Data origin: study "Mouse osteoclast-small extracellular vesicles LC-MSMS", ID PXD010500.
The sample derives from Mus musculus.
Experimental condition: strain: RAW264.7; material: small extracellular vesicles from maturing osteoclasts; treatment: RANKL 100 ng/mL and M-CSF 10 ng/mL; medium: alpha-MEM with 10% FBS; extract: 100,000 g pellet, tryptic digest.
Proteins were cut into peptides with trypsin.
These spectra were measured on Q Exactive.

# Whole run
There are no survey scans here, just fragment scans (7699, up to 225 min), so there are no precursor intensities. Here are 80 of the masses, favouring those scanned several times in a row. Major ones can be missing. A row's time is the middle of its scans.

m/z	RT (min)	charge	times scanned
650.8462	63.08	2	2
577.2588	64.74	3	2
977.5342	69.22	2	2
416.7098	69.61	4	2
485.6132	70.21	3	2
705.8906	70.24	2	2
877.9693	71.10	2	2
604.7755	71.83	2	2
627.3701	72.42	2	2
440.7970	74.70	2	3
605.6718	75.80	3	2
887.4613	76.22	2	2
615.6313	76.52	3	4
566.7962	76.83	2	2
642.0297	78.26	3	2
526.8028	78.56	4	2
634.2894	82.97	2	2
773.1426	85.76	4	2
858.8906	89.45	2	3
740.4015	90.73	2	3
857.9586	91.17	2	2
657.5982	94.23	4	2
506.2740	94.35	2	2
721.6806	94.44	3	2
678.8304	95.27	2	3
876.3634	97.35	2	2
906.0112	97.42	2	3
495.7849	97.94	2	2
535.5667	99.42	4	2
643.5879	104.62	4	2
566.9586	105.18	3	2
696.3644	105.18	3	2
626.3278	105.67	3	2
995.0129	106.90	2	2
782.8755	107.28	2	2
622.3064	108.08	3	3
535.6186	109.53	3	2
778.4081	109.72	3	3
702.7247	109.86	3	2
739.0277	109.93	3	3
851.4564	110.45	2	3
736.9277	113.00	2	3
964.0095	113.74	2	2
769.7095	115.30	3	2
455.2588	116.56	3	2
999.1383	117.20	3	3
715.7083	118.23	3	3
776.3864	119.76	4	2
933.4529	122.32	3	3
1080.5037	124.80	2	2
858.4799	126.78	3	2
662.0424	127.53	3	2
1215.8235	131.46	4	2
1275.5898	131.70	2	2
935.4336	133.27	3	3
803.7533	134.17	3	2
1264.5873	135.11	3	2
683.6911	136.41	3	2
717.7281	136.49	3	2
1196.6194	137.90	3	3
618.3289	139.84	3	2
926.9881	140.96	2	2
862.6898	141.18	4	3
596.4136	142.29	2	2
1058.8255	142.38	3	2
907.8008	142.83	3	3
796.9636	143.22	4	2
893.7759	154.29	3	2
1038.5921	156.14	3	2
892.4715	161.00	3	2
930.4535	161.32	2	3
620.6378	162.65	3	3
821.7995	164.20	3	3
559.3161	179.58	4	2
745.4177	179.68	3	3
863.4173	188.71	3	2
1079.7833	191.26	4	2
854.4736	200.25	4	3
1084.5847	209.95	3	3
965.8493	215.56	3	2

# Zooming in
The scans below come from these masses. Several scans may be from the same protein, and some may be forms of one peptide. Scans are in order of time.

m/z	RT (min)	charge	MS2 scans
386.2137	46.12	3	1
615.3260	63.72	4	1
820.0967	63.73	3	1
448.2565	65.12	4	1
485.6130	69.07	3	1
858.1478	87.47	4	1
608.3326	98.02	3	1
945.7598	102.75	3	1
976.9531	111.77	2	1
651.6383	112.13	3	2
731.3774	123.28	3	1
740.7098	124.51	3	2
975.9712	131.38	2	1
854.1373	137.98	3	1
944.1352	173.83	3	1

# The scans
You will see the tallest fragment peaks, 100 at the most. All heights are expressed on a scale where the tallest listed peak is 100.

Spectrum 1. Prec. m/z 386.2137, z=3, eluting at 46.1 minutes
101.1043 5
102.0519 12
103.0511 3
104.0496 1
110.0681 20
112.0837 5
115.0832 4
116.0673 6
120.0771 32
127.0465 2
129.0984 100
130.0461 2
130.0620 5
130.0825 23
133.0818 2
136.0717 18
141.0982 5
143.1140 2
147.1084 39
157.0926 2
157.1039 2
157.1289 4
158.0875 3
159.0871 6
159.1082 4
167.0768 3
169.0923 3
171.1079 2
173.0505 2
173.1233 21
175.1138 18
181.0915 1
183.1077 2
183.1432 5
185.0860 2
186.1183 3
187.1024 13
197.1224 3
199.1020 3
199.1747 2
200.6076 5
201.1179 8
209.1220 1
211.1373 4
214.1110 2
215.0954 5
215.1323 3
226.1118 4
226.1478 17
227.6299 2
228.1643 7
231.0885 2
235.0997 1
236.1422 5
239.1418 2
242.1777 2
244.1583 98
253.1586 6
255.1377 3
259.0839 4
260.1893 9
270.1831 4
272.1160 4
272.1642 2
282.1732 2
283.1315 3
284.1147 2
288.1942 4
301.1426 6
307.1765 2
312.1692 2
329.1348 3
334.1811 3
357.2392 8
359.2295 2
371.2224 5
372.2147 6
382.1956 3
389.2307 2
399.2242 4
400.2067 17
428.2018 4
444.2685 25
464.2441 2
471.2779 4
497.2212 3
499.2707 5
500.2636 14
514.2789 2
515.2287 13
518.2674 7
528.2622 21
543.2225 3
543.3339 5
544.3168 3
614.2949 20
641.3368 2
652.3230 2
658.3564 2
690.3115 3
Assignment: RWGVPAVESR
Estimated confidence: 0.60
Alternative assignments: other, 0.40
Assigned peaks: b3(2+) 200.61 | b6(2+) 334.18 | a3 372.21 | b3-18 382.20 | b3 400.21 | a4 471.28 | b4 499.27 | y6-17 641.34 | y6 658.36

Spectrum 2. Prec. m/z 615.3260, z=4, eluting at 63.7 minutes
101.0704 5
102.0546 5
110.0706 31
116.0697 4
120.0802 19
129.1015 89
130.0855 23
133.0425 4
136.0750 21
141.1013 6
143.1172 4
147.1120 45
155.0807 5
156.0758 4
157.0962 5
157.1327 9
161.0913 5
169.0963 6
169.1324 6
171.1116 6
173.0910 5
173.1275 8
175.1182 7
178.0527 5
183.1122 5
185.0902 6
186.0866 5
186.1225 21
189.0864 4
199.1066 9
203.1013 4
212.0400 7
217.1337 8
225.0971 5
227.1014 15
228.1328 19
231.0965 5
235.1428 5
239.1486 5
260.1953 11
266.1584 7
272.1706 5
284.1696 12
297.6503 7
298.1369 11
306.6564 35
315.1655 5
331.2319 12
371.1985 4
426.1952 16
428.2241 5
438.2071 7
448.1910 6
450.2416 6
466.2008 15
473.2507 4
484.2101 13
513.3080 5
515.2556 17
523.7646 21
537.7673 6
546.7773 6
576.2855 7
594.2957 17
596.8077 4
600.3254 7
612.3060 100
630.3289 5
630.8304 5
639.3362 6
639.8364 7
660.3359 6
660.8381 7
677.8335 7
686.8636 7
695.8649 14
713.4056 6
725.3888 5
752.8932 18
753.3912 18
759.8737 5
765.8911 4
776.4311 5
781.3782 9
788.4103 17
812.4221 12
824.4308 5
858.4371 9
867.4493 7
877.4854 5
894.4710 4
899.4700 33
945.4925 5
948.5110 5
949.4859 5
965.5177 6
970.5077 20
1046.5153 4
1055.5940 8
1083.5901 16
Assignment: GKPEAQPFAHLTINAASIPSGSHK
Estimated confidence: 0.99
Alternative assignments: -
Assigned peaks: immonium Q 101.07 | immonium E 102.05 | immonium H 110.07 | immonium F 120.08 | y1-18 129.10 | y1-17 130.09 | y1 147.11 | PS-28 internal 157.10 | b2-17 169.10 | PS internal 185.09 | NA internal 186.09 | b2 186.12 | PE-28 internal 199.11 | SH internal 225.10 | PE internal 227.10 | IN internal 228.13 | y2-18 266.16 | y2 284.17 | PEA internal 298.14 | y6(2+) 306.66 | y3 371.20 | PEAQ internal 426.20 | y4 428.22 | PSGSH internal 466.20 | y5 515.26 | y6 612.31 | b12-18(2+) 630.33 | b12-18(2+) isotope 630.83 | b12(2+) 639.34 | b12(2+) isotope 639.84 | b13-18(2+) 686.86 | b13(2+) 695.86 | y7 725.39 | b14(2+) 752.89 | b14(2+) isotope 753.39 | b15(2+) 788.41 | y8 812.42 | b17-18(2+) 858.44 | b17(2+) 867.45
Apparently also in the isolation window: VRMNVLADALK, 2+, precursor 615.36. Ions: y2 260.20 | y3 331.23 | b5 600.33 | b6 713.41 | b8 899.47 | b9 970.51 | b10 1083.59

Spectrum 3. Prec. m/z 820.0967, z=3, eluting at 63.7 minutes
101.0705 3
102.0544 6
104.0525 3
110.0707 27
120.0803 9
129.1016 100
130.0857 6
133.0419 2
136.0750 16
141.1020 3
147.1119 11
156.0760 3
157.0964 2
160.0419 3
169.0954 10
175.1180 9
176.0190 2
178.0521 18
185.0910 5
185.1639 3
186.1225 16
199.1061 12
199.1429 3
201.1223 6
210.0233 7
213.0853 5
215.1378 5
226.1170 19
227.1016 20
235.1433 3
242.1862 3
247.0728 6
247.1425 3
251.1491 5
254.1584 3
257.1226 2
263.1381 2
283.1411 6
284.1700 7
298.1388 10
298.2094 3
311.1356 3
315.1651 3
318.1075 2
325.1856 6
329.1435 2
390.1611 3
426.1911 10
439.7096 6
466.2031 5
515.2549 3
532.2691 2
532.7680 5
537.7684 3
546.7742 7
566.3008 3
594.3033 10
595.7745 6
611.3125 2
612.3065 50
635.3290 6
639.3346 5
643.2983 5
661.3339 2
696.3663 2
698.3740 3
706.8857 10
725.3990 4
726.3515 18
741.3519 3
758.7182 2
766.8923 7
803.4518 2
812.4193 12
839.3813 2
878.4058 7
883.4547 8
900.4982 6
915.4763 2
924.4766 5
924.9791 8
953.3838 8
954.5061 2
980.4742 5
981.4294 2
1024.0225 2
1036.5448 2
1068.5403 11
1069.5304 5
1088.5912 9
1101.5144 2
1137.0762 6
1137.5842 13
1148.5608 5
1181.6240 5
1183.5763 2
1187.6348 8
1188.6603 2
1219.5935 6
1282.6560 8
Same neutral mass as scan 2, at another charge and at about the same time. The peaks in common include scan 2's b2, b12(2+), y1, y2, y5, y6, y7 and y8.
Assignment: GKPEAQPFAHLTINAASIPSGSHK
Estimated confidence: 0.99
Alternative assignments: -
Assigned peaks: immonium Q 101.07 | immonium E 102.05 | immonium H 110.07 | immonium F 120.08 | y1-18 129.10 | y1-17 130.09 | y1 147.11 | b2-17 169.10 | b2 186.12 | NAA internal 257.12 | y2 284.17 | y6-17(2+) 298.14 | EAQ-18 internal 311.14 | EAQ internal 329.14 | PSGSH internal 466.20 | y5 515.25 | b10(2+) 532.27 | PFAHL internal 566.30 | y6-18 594.30 | b6 611.31 | y6 612.31 | b12(2+) 639.33 | y14(2+) 698.37 | y7 725.40 | y8 812.42 | y9 883.45 | b18-17(2+) 915.48 | y18(2+) 924.48 | y18(2+) isotope 924.98 | y10 954.51 | y20(2+) 1024.02 | y11 1068.54 | y22(2+) 1137.08 | y22(2+) isotope 1137.58 | y12 1181.62 | y13 1282.66

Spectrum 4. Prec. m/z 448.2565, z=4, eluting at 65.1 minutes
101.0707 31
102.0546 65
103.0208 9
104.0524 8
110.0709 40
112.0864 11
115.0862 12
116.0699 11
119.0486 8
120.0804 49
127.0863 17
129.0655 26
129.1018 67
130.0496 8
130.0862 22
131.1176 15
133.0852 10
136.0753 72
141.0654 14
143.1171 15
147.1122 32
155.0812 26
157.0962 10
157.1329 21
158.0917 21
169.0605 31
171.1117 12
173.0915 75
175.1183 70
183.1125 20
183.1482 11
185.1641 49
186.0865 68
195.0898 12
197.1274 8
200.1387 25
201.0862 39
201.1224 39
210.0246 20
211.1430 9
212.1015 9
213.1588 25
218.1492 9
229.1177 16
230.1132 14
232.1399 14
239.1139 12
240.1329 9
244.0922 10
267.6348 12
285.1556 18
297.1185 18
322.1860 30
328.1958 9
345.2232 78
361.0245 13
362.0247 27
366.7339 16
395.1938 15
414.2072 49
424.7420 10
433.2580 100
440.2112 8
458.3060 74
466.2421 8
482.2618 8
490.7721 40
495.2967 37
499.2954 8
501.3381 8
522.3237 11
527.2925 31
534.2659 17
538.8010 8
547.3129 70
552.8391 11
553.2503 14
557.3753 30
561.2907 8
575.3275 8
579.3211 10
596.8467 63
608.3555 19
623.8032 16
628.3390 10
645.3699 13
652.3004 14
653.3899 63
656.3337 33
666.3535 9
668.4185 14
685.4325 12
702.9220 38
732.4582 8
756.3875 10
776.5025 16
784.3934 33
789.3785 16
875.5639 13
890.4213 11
Assignment: AEGQVLVLDGRGHLLGR
Estimated confidence: 0.99
Alternative assignments: -
Assigned peaks: immonium Q 101.07 | immonium E 102.05 | immonium H 110.07 | immonium R-17 112.09 | y1-17 158.09 | a2 173.09 | y1 175.12 | b2 201.09 | a3 230.11 | y2 232.14 | GQV internal 285.16 | y3-17 328.20 | y3 345.22 | y8-17(2+) 424.74 | y8(2+) 433.26 | y4 458.31 | y9-17(2+) 482.26 | y9(2+) 490.77 | y10-17(2+) 538.80 | y10(2+) 547.31 | y11(2+) 596.85 | y12(2+) 653.39 | y13(2+) 702.92

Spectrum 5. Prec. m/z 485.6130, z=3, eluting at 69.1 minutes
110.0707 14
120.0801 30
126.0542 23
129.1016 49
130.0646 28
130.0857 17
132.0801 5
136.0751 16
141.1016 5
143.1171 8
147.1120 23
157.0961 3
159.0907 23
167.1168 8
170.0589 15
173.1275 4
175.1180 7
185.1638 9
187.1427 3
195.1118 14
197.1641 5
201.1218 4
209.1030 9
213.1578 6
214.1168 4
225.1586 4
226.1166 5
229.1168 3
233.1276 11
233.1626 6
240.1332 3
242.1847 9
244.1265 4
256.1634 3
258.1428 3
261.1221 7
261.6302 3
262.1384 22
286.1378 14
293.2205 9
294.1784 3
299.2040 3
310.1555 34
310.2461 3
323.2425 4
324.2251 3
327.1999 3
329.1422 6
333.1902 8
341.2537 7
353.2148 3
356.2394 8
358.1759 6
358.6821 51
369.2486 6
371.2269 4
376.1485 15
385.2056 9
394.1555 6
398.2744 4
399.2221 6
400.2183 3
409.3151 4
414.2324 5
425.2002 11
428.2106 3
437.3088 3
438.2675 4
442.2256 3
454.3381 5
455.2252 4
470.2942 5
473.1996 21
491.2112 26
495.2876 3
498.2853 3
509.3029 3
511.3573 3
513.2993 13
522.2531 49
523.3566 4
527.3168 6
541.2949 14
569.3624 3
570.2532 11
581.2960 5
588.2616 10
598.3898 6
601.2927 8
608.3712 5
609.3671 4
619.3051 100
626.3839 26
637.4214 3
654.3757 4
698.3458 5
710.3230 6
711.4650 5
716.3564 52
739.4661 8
Assignment: LKVLDGIPPPYDK
Estimated confidence: 0.99
Alternative assignments: -
Assigned peaks: y1-18 129.10 | y1-17 130.09 | immonium Y 136.08 | y1 147.11 | PP-28 internal 167.12 | VL-28 internal 185.16 | PP internal 195.11 | LD-28 internal 201.12 | VL internal 213.16 | b2-17 225.16 | LD internal 229.12 | PY-28 internal 233.13 | b2 242.18 | y2-18 244.13 | PY internal 261.12 | y4(2+) 261.63 | y2 262.14 | LDG internal 286.14 | y5(2+) 310.16 | b3-18 323.24 | b3-17 324.23 | b3 341.25 | PPY internal 358.18 | y6(2+) 358.68 | PYD internal 376.15 | VLDG internal 385.21 | LDGI internal 399.22 | y3 425.20 | b4-17 437.31 | b4 454.34 | PPPY internal 455.23 | PPYD internal 473.20 | y4 522.25 | b5 569.36 | PPPYD internal 570.25 | a6 598.39 | y5-18 601.29 | b6-18 608.37 | y5 619.31 | b6 626.38 | y6-18 698.35 | y6 716.36 | b7 739.47

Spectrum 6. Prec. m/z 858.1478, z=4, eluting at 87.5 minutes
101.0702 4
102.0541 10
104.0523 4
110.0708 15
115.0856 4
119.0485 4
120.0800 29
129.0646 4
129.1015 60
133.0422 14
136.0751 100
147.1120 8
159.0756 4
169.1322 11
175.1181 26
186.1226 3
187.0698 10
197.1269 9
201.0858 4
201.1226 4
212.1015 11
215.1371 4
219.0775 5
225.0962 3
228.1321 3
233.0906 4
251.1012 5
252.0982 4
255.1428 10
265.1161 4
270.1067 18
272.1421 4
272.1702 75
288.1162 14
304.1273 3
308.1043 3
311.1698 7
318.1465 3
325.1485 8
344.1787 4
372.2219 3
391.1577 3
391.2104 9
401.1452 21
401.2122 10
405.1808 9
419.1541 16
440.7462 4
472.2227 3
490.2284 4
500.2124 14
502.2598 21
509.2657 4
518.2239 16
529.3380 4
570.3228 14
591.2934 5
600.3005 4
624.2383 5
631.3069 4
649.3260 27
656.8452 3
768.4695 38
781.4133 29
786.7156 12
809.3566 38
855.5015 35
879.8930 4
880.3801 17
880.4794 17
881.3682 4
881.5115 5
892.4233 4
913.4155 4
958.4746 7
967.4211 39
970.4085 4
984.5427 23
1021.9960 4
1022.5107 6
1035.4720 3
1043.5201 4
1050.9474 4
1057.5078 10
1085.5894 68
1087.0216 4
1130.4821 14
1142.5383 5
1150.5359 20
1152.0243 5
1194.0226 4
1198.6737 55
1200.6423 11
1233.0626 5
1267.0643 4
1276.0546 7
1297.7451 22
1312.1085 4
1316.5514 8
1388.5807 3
Assignment: SGVKPTPNVYSSLLSSHC[Carbamidomethyl]QAGEYSAC[Carbamidomethyl]FTEPR
Estimated confidence: 0.99
Alternative assignments: -
Assigned peaks: immonium Q 101.07 | immonium E 102.05 | immonium H 110.07 | immonium F 120.08 | AG internal 129.06 | immonium C(cam) 133.04 | immonium Y 136.08 | SA internal 159.08 | y1 175.12 | GE internal 187.07 | SL internal 201.12 | PN internal 212.10 | SH internal 225.10 | YS-18 internal 233.09 | YS internal 251.10 | y2-17 255.14 | y2 272.17 | C[Carbamidomethyl]F internal 308.10 | PNV internal 311.17 | b4 372.22 | b8(2+) 391.21 | y3 401.21 | y6(2+) 405.18 | b9(2+) 440.75 | y4 502.26 | PTPNV internal 509.27 | b6 570.32 | b12-18(2+) 600.30 | y5-18 631.31 | y5 649.33 | b13-18(2+) 656.85 | b8 781.41 | y6 809.36 | b9 880.48 | y8 967.42 | b19(2+) 1022.00 | b20(2+) 1057.51 | y9 1130.48 | b22(2+) 1150.54 | y21(2+) 1194.02 | b24-17(2+) 1267.06 | y11 1316.55
Apparently also in the isolation window: EASMVITESPAALQLR, 2+, precursor 858.45. Ions: b2 201.09 | b3 288.12 | b4 419.15 | b5 518.22 | y7 768.47 | y8 855.50 | y9 984.54 | y10 1085.59 | y11 1198.67 | y12 1297.75

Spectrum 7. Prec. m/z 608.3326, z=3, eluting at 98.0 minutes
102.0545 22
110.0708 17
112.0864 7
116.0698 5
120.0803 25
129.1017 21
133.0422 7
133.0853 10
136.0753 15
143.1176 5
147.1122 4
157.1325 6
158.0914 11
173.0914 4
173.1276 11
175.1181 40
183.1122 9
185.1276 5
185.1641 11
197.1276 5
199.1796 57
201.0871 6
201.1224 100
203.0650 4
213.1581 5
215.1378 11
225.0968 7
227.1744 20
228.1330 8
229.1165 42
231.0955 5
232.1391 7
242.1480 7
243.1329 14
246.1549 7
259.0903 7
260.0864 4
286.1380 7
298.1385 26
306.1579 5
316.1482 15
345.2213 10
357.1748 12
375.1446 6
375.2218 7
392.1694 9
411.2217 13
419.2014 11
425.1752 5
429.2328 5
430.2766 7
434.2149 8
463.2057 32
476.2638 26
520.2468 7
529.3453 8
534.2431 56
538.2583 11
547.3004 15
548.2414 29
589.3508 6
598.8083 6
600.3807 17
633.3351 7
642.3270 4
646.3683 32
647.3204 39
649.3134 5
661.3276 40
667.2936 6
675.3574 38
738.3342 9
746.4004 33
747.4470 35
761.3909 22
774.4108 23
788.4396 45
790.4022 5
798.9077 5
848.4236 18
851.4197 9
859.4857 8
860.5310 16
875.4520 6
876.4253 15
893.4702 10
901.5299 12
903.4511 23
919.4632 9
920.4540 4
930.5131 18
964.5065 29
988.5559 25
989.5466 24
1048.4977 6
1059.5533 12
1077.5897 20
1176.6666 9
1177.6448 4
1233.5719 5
Assignment: LIEALSHEAIVLAAC[Carbamidomethyl]GR
Estimated confidence: 0.99
Alternative assignments: -
Assigned peaks: immonium E 102.05 | immonium H 110.07 | immonium R-17 112.09 | immonium C(cam) 133.04 | y1-17 158.09 | y1 175.12 | a2 199.18 | b2 227.17 | y2 232.14 | y3-17 375.14 | y3 392.17 | SHEA internal 425.18 | y4 463.21 | y5 534.24 | y11(2+) 598.81 | y12(2+) 642.33 | y6 647.32 | y7 746.40 | y15-17(2+) 790.40 | y15(2+) 798.91 | y8 859.49 | b8-18 875.45 | b8 893.47 | y9 930.51 | b9 964.51 | y10 1059.55 | b10 1077.59 | b11 1176.67

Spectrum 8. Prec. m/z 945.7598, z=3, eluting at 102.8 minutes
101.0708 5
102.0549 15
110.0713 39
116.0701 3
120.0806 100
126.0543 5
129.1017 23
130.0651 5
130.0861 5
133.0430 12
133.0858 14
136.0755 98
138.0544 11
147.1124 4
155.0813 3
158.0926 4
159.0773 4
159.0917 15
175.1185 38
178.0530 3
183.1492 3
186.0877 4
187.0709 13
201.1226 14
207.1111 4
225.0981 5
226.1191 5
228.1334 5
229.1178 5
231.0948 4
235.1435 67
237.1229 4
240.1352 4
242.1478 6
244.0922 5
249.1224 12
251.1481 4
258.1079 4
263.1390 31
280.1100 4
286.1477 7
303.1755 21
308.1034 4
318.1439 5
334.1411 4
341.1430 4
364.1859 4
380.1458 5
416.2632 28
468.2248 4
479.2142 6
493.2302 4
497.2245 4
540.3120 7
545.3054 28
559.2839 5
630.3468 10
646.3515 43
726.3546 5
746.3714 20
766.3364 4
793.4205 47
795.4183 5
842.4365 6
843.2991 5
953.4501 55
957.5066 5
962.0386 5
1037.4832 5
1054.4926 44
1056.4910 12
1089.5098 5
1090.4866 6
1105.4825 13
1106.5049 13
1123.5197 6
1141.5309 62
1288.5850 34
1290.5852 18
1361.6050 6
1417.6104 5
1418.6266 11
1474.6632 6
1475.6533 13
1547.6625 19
Assignment: VYTDLIHSC[Carbamidomethyl]SNAGEFSTC[Carbamidomethyl]FTELQR
Estimated confidence: 0.99
Alternative assignments: -
Assigned peaks: immonium Q 101.07 | immonium E 102.05 | immonium H 110.07 | immonium F 120.08 | immonium C(cam) 133.04 | immonium Y 136.08 | y1-17 158.09 | GE-28 internal 159.08 | y1 175.12 | NA internal 186.09 | GE internal 187.07 | DL-28 internal 201.12 | HS internal 225.10 | DL internal 229.12 | a2 235.14 | LQ internal 242.15 | FT internal 249.12 | IH internal 251.15 | AGE internal 258.11 | b2 263.14 | C[Carbamidomethyl]F-28 internal 280.11 | y2-17 286.15 | y2 303.18 | C[Carbamidomethyl]F internal 308.10 | GEF internal 334.14 | b3 364.19 | YTD internal 380.15 | y3 416.26 | y7-18(2+) 468.22 | b4 479.21 | YTDL internal 493.23 | y4 545.31 | y5 646.35 | y6 793.42 | b7 842.44 | y7 953.45 | y8-17 1037.48 | y8 1054.49 | b9 1089.51 | y9-18 1123.52 | y9 1141.53 | y10 1288.59 | b11 1290.59 | b12 1361.61 | b13 1418.63 | y12 1474.66 | b14 1547.66

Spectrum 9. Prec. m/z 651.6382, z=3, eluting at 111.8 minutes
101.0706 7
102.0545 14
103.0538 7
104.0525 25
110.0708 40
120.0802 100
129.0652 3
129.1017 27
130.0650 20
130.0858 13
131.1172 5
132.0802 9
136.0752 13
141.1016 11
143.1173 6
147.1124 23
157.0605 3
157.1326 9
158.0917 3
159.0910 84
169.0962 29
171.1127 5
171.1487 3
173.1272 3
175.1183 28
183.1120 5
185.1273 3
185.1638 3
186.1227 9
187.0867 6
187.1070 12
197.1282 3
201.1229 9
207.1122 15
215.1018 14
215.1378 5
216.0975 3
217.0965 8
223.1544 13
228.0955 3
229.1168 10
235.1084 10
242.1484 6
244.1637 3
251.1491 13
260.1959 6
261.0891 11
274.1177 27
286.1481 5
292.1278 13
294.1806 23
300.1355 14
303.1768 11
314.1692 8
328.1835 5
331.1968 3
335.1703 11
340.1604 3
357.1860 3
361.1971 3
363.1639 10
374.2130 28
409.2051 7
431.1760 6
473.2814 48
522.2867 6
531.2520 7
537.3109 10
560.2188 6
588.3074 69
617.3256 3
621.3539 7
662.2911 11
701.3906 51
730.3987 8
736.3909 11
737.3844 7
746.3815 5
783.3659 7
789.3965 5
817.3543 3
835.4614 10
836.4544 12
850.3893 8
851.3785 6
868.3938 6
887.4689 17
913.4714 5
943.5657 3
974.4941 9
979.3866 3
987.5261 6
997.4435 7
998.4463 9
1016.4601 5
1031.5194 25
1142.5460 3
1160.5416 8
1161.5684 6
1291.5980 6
Assignment: FSGAPAMMEGSWLDVAQR
Estimated confidence: 0.99
Alternative assignments: -
Assigned peaks: immonium Q 101.07 | immonium E 102.05 | immonium M 104.05 | immonium F 120.08 | GA internal 129.07 | AP-28 internal 141.10 | VA-28 internal 143.12 | y1-17 158.09 | immonium W 159.09 | AP internal 169.10 | VA internal 171.11 | y1 175.12 | DV-28 internal 187.11 | LD-28 internal 201.12 | a2 207.11 | DV internal 215.10 | SGA internal 216.10 | b2-18 217.10 | LD internal 229.12 | b2 235.11 | ME internal 261.09 | b3-18 274.12 | y2-17 286.15 | b3 292.13 | PAM internal 300.14 | y2 303.18 | LDV internal 328.18 | a4 335.17 | y3-17 357.19 | b4 363.16 | y3 374.21 | PAMM internal 431.18 | y4 473.28 | b6 531.25 | PAMME internal 560.22 | y5 588.31 | b7 662.29 | y6 701.39 | y16-17(2+) 851.38 | y7 887.47 | y8 974.49 | b10 979.39 | y9 1031.52 | y10-18 1142.55 | y11 1291.60

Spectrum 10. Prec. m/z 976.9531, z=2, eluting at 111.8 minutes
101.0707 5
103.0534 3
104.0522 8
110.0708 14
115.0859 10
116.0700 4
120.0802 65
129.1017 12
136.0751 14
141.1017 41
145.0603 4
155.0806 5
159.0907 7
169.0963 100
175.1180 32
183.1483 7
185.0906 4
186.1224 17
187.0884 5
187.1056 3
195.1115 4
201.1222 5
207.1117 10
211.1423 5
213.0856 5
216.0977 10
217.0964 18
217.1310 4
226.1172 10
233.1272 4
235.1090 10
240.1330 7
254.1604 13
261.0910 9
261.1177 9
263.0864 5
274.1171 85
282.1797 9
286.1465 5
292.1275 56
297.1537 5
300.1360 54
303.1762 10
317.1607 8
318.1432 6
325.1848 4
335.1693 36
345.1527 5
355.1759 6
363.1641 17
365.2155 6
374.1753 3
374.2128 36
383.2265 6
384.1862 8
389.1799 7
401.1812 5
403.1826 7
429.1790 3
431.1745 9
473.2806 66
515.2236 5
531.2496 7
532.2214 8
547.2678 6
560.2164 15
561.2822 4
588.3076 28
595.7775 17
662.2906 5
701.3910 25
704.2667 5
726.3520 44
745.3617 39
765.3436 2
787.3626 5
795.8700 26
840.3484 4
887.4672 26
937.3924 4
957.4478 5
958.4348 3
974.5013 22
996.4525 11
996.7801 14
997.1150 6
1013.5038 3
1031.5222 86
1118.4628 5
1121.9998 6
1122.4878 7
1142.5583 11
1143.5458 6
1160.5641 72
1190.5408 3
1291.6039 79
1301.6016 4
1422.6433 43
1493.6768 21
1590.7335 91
Same neutral mass as scan 9, at another charge and at about the same time. The peaks in common include that scan's y3, y4, y5, y6, y7, y8, y9 and y11.
Assignment: FSGAPAMMEGSWLDVAQR
Estimated confidence: 0.99
Alternative assignments: -
Assigned peaks: immonium Q 101.07 | immonium M 104.05 | immonium F 120.08 | AP-28 internal 141.10 | SG internal 145.06 | immonium W 159.09 | AP internal 169.10 | y1 175.12 | a2 207.11 | SGA internal 216.10 | b2-18 217.10 | GAP internal 226.12 | b2 235.11 | APA internal 240.13 | ME internal 261.09 | MM internal 263.09 | b3-18 274.12 | y2-17 286.15 | b3 292.13 | GAPA internal 297.15 | PAM internal 300.14 | y2 303.18 | a4 335.17 | b4-18 345.15 | b4 363.16 | y3 374.21 | PAMM internal 431.17 | y4 473.28 | b6 531.25 | PAMME internal 560.22 | y5 588.31 | b7 662.29 | y6 701.39 | y14-17(2+) 787.36 | y14(2+) 795.87 | y7 887.47 | y8 974.50 | y9-18 1013.50 | y9 1031.52 | y10-18 1142.56 | y10-17 1143.55 | y10 1160.56 | y11 1291.60 | y12 1422.64 | y13 1493.68 | y14 1590.73

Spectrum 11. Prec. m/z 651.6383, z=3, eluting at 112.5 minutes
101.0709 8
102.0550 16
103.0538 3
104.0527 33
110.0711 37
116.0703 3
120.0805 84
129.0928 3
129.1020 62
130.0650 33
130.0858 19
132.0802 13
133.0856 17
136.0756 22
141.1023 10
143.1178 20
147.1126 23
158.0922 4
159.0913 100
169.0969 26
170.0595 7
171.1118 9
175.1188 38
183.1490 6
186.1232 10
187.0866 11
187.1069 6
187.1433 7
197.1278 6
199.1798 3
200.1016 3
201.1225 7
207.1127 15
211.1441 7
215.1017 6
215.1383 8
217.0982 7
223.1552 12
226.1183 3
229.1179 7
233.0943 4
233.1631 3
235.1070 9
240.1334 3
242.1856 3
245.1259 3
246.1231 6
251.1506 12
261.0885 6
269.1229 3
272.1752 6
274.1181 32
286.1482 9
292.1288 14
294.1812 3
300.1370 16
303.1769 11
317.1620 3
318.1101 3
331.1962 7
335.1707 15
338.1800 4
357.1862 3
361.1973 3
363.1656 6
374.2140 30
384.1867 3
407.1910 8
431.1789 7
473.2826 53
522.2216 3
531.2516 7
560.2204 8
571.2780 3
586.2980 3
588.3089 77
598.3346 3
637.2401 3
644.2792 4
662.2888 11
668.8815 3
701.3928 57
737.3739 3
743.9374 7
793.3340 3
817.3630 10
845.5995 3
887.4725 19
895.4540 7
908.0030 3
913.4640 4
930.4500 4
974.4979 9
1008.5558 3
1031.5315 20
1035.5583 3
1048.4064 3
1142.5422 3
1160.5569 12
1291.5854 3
The same precursor as scan 9. Recurring here: scan 9's y2, y3, y4, y5, y6, y7, y8 and y9.
Assignment: FSGAPAMMEGSWLDVAQR
Estimated confidence: 0.99
Alternative assignments: -
Assigned peaks: immonium Q 101.07 | immonium E 102.06 | immonium M 104.05 | immonium F 120.08 | AP-28 internal 141.10 | VA-28 internal 143.12 | y1-17 158.09 | immonium W 159.09 | AP internal 169.10 | VA internal 171.11 | y1 175.12 | DV-28 internal 187.11 | AQ internal 200.10 | LD-28 internal 201.12 | a2 207.11 | DV internal 215.10 | b2-18 217.10 | GAP internal 226.12 | LD internal 229.12 | ME-28 internal 233.09 | b2 235.11 | APA internal 240.13 | ME internal 261.09 | b3-18 274.12 | y2-17 286.15 | b3 292.13 | PAM internal 300.14 | y2 303.18 | MEG internal 318.11 | a4 335.17 | y3-17 357.19 | b4 363.17 | y3 374.21 | PAMM internal 431.18 | y4 473.28 | b6 531.25 | PAMME internal 560.22 | y5-17 571.28 | y5 588.31 | b7-18 644.28 | b7 662.29 | y6 701.39 | b8 793.33 | y7 887.47 | y8 974.50 | y9 1031.53 | y10 1160.56

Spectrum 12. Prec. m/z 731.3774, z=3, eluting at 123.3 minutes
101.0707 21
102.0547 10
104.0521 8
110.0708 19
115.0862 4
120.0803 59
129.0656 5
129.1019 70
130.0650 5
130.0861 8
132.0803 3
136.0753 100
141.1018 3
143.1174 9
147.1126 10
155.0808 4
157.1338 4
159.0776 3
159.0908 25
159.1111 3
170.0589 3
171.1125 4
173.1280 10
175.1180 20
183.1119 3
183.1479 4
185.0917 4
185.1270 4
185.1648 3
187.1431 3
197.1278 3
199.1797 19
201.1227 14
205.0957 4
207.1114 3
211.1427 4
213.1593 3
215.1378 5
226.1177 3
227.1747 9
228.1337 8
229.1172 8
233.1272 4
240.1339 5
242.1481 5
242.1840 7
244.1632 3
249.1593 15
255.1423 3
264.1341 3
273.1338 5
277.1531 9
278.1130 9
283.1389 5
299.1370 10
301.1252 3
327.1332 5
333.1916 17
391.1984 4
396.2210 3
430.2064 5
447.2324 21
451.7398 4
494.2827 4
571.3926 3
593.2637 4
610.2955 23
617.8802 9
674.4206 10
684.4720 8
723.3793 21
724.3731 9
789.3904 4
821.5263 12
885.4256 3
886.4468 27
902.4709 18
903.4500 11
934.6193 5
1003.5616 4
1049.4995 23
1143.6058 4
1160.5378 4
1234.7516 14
Assignment: LKFGIGDGNLQYYLYNWK
Estimated confidence: 0.99
Alternative assignments: -
Assigned peaks: immonium Q 101.07 | immonium F 120.08 | y1-18 129.10 | y1-17 130.09 | immonium Y 136.08 | GI-28 internal 143.12 | y1 147.11 | immonium W 159.09 | GI internal 171.11 | FG internal 205.10 | NL internal 228.13 | LQ internal 242.15 | b2 242.18 | YL-28 internal 249.16 | YL internal 277.15 | YN internal 278.11 | YY-28 internal 299.14 | YY internal 327.13 | y2 333.19 | LYN internal 391.20 | y3-17 430.21 | y3 447.23 | b9(2+) 451.74 | y4-17 593.26 | y4 610.30 | y5 723.38 | y6 886.45 | b9 902.47 | y7 1049.50 | b11 1143.61 | y8-17 1160.54

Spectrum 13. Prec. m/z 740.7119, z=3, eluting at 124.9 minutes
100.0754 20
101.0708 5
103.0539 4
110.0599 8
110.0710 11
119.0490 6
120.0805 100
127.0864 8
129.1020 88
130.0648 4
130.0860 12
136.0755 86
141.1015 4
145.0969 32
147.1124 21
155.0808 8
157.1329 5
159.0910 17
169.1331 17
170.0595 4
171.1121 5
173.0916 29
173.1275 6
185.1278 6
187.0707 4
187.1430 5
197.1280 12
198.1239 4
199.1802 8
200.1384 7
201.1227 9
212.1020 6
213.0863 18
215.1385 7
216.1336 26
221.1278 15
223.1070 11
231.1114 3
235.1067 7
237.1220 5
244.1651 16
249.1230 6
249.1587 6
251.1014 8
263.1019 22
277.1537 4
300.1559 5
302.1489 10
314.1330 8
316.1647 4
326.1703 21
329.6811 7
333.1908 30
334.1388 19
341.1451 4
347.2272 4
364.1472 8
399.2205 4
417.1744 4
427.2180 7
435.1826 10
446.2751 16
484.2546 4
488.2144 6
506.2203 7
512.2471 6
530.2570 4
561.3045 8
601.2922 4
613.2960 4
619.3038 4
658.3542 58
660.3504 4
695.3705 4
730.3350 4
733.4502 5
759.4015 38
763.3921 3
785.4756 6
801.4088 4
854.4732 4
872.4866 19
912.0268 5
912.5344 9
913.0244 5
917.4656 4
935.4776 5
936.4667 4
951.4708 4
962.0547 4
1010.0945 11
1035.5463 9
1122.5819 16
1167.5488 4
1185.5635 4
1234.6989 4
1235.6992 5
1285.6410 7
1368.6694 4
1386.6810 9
Assignment: ATFDAISKTYSYLTPDLWK
Estimated confidence: 0.99
Alternative assignments: -
Assigned peaks: immonium F 120.08 | y1-18 129.10 | y1-17 130.09 | immonium Y 136.08 | a2 145.10 | y1 147.11 | b2-18 155.08 | AI-28 internal 157.13 | immonium W 159.09 | b2 173.09 | IS-28 internal 173.13 | AI internal 185.13 | DA internal 187.07 | LT-28 internal 187.14 | LT-18 internal 197.13 | SK-18 internal 198.12 | IS internal 201.12 | PD internal 213.09 | LT internal 215.14 | SK internal 216.13 | TF-28 internal 221.13 | YS-28 internal 223.11 | TF-18 internal 231.11 | FD-28 internal 235.11 | TF internal 249.12 | YL-28 internal 249.16 | YS internal 251.10 | FD internal 263.10 | YL internal 277.15 | DAI internal 300.16 | b3-18 302.15 | TPD internal 314.13 | y2-17 316.16 | PDL internal 326.17 | y5(2+) 329.68 | y2 333.19 | FDA internal 334.14 | TFD internal 364.15 | b4-18 417.17 | LTPD internal 427.22 | b4 435.18 | y3 446.28 | b5-18 488.21 | b5 506.22 | PDLW internal 512.25 | y4 561.30 | b6-18 601.29 | b6 619.30 | y5 658.35 | y6 759.40 | y13(2+) 801.41 | y7-18 854.47 | y7 872.49 | b9-18 917.47 | b9 935.48 | y8 1035.55 | y9 1122.58 | b11-18 1167.55 | b11 1185.56 | y10 1285.64 | y11-18 1368.67 | y11 1386.68

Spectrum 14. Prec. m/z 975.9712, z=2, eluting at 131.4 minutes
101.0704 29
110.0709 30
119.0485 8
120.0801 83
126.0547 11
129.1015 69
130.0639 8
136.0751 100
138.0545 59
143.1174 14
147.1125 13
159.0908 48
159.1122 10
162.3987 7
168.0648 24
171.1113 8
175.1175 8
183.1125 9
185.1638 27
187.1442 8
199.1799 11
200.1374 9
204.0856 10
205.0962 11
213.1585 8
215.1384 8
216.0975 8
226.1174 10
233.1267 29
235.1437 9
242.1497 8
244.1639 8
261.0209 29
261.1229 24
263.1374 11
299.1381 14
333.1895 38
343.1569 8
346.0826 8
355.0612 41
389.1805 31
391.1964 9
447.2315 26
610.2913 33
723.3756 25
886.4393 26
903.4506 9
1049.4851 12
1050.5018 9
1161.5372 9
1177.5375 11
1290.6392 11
Relative to scan 12, this peptide measures about 241.18 Da lighter. Recurring here: scan 12's y1, y2, y3, y4, y5 and y6.
Assignment: FGIGDGNLQYYLYNWK
Estimated confidence: 0.99
Alternative assignments: -
Assigned peaks: immonium Q 101.07 | immonium F 120.08 | y1-18 129.10 | immonium Y 136.08 | y1 147.11 | immonium W 159.09 | b2 205.10 | y2 333.19 | GIGD internal 343.16 | LYN internal 391.20 | y3 447.23 | y4 610.29 | y5 723.38 | y6 886.44 | y9 1290.64

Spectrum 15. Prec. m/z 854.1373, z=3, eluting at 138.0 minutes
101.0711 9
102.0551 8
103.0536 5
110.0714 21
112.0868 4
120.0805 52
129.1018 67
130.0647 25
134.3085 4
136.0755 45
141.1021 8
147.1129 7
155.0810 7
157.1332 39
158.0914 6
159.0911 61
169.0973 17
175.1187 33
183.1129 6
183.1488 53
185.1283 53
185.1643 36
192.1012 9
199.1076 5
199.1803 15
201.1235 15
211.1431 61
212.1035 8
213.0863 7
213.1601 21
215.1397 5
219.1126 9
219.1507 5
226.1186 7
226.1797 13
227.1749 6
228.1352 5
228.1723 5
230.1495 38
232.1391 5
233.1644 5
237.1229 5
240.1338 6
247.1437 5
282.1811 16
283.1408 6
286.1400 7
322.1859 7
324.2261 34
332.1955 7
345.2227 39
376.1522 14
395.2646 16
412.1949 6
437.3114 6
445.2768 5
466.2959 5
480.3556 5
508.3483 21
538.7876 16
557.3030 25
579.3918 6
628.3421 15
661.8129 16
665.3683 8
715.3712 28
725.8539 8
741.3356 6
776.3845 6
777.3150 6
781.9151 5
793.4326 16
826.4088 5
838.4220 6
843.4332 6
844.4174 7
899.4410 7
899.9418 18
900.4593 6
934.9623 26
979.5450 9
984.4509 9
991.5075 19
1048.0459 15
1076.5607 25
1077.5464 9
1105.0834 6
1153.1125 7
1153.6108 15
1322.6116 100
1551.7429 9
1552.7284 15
Assignment: ALAPLLLAFVTKPNGALETC[Carbamidomethyl]SFAR
Estimated confidence: 0.90
Alternative assignments: -
Assigned peaks: immonium E 102.06 | immonium R-17 112.09 | immonium F 120.08 | a2 157.13 | y1-17 158.09 | y1 175.12 | b2 185.13 | a3 228.17 | LAP internal 282.18 | PLL internal 324.23 | LAF internal 332.20 | LAPL internal 395.26 | PLLL internal 437.31 | LLAF internal 445.28 | b5 466.30 | PLLLA internal 508.35 | b6 579.39 | y12(2+) 661.81 | y13(2+) 725.85 | y6 741.34 | y14(2+) 776.38 | y16(2+) 899.44 | y17(2+) 934.96 | y18(2+) 991.51 | y19(2+) 1048.05 | y21(2+) 1153.11 | y21(2+) isotope 1153.61 | y12 1322.61 | y14 1551.74

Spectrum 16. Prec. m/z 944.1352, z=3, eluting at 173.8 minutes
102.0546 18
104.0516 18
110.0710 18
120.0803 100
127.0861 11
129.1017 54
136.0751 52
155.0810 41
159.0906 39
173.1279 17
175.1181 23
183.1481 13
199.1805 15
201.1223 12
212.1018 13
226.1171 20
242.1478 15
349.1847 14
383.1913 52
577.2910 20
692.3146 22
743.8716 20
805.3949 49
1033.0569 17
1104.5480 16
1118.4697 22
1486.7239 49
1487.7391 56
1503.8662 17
Assignment: IQGC[Carbamidomethyl]SAVTGEDLLPGIDWLLDDISSR
Estimated confidence: 0.90
Alternative assignments: -
Assigned peaks: immonium E 102.05 | immonium W 159.09 | y1 175.12 | b2 242.15 | y3 349.18 | PGID internal 383.19 | y5 577.29 | y6 692.31 | y13(2+) 743.87 | y7 805.39 | y9 1104.55 | b11 1118.47 | y13 1486.72 | y13 isotope 1487.74

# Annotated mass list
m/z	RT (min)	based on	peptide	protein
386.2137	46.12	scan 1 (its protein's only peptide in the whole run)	RWGVPAVESR (uncertain)	Spryd4, if the peptide is right (rests on one peptide)
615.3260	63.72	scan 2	GKPEAQPFAHLTINAASIPSGSHK	Tnfsf11
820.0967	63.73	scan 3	GKPEAQPFAHLTINAASIPSGSHK	Tnfsf11
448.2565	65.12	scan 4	AEGQVLVLDGRGHLLGR	Rpl13a
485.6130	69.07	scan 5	LKVLDGIPPPYDK	Rpl13a
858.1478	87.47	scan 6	SGVKPTPNVYSSLLSSHC[Carbamidomethyl]QAGEYSAC[Carbamidomethyl]FTEPR	Oas3
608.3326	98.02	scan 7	LIEALSHEAIVLAAC[Carbamidomethyl]GR	Rcc2
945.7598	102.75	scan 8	VYTDLIHSC[Carbamidomethyl]SNAGEFSTC[Carbamidomethyl]FTELQR	Oas3
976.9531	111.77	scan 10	FSGAPAMMEGSWLDVAQR	Tnfsf11
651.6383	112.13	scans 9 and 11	FSGAPAMMEGSWLDVAQR	Tnfsf11
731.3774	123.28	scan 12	LKFGIGDGNLQYYLYNWK	Nmt1
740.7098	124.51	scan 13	ATFDAISKTYSYLTPDLWK	Rps2
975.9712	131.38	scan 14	FGIGDGNLQYYLYNWK	Nmt1
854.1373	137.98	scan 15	ALAPLLLAFVTKPNGALETC[Carbamidomethyl]SFAR	Rangap1
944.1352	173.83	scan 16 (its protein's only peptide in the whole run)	IQGC[Carbamidomethyl]SAVTGEDLLPGIDWLLDDISSR	Arl2 (rests on one peptide)

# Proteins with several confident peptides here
- Scans 2, 3, 9, 10 and 11: 2 peptides of Tumor necrosis factor ligand superfamily member 11 (Tnfsf11, O35235). These scans cover residues 139-180 of its 316 residues.
- Scans 4 and 5: 2 peptides of Large ribosomal subunit protein uL13 (Rpl13a, P19253). These scans cover residues 2-18 and 102-114 of its 203 residues.
- Scans 6 and 8: 2 peptides of 2'-5'-oligoadenylate synthase 3 (Oas3, Q8VI93). These scans cover residues 157-187 and 960-983 of its 1138 residues.
- Scans 12 and 14: 2 peptides of Glycylpeptide N-tetradecanoyltransferase 1 (Nmt1, O70310). These scans cover residues 465-482 of its 496 residues.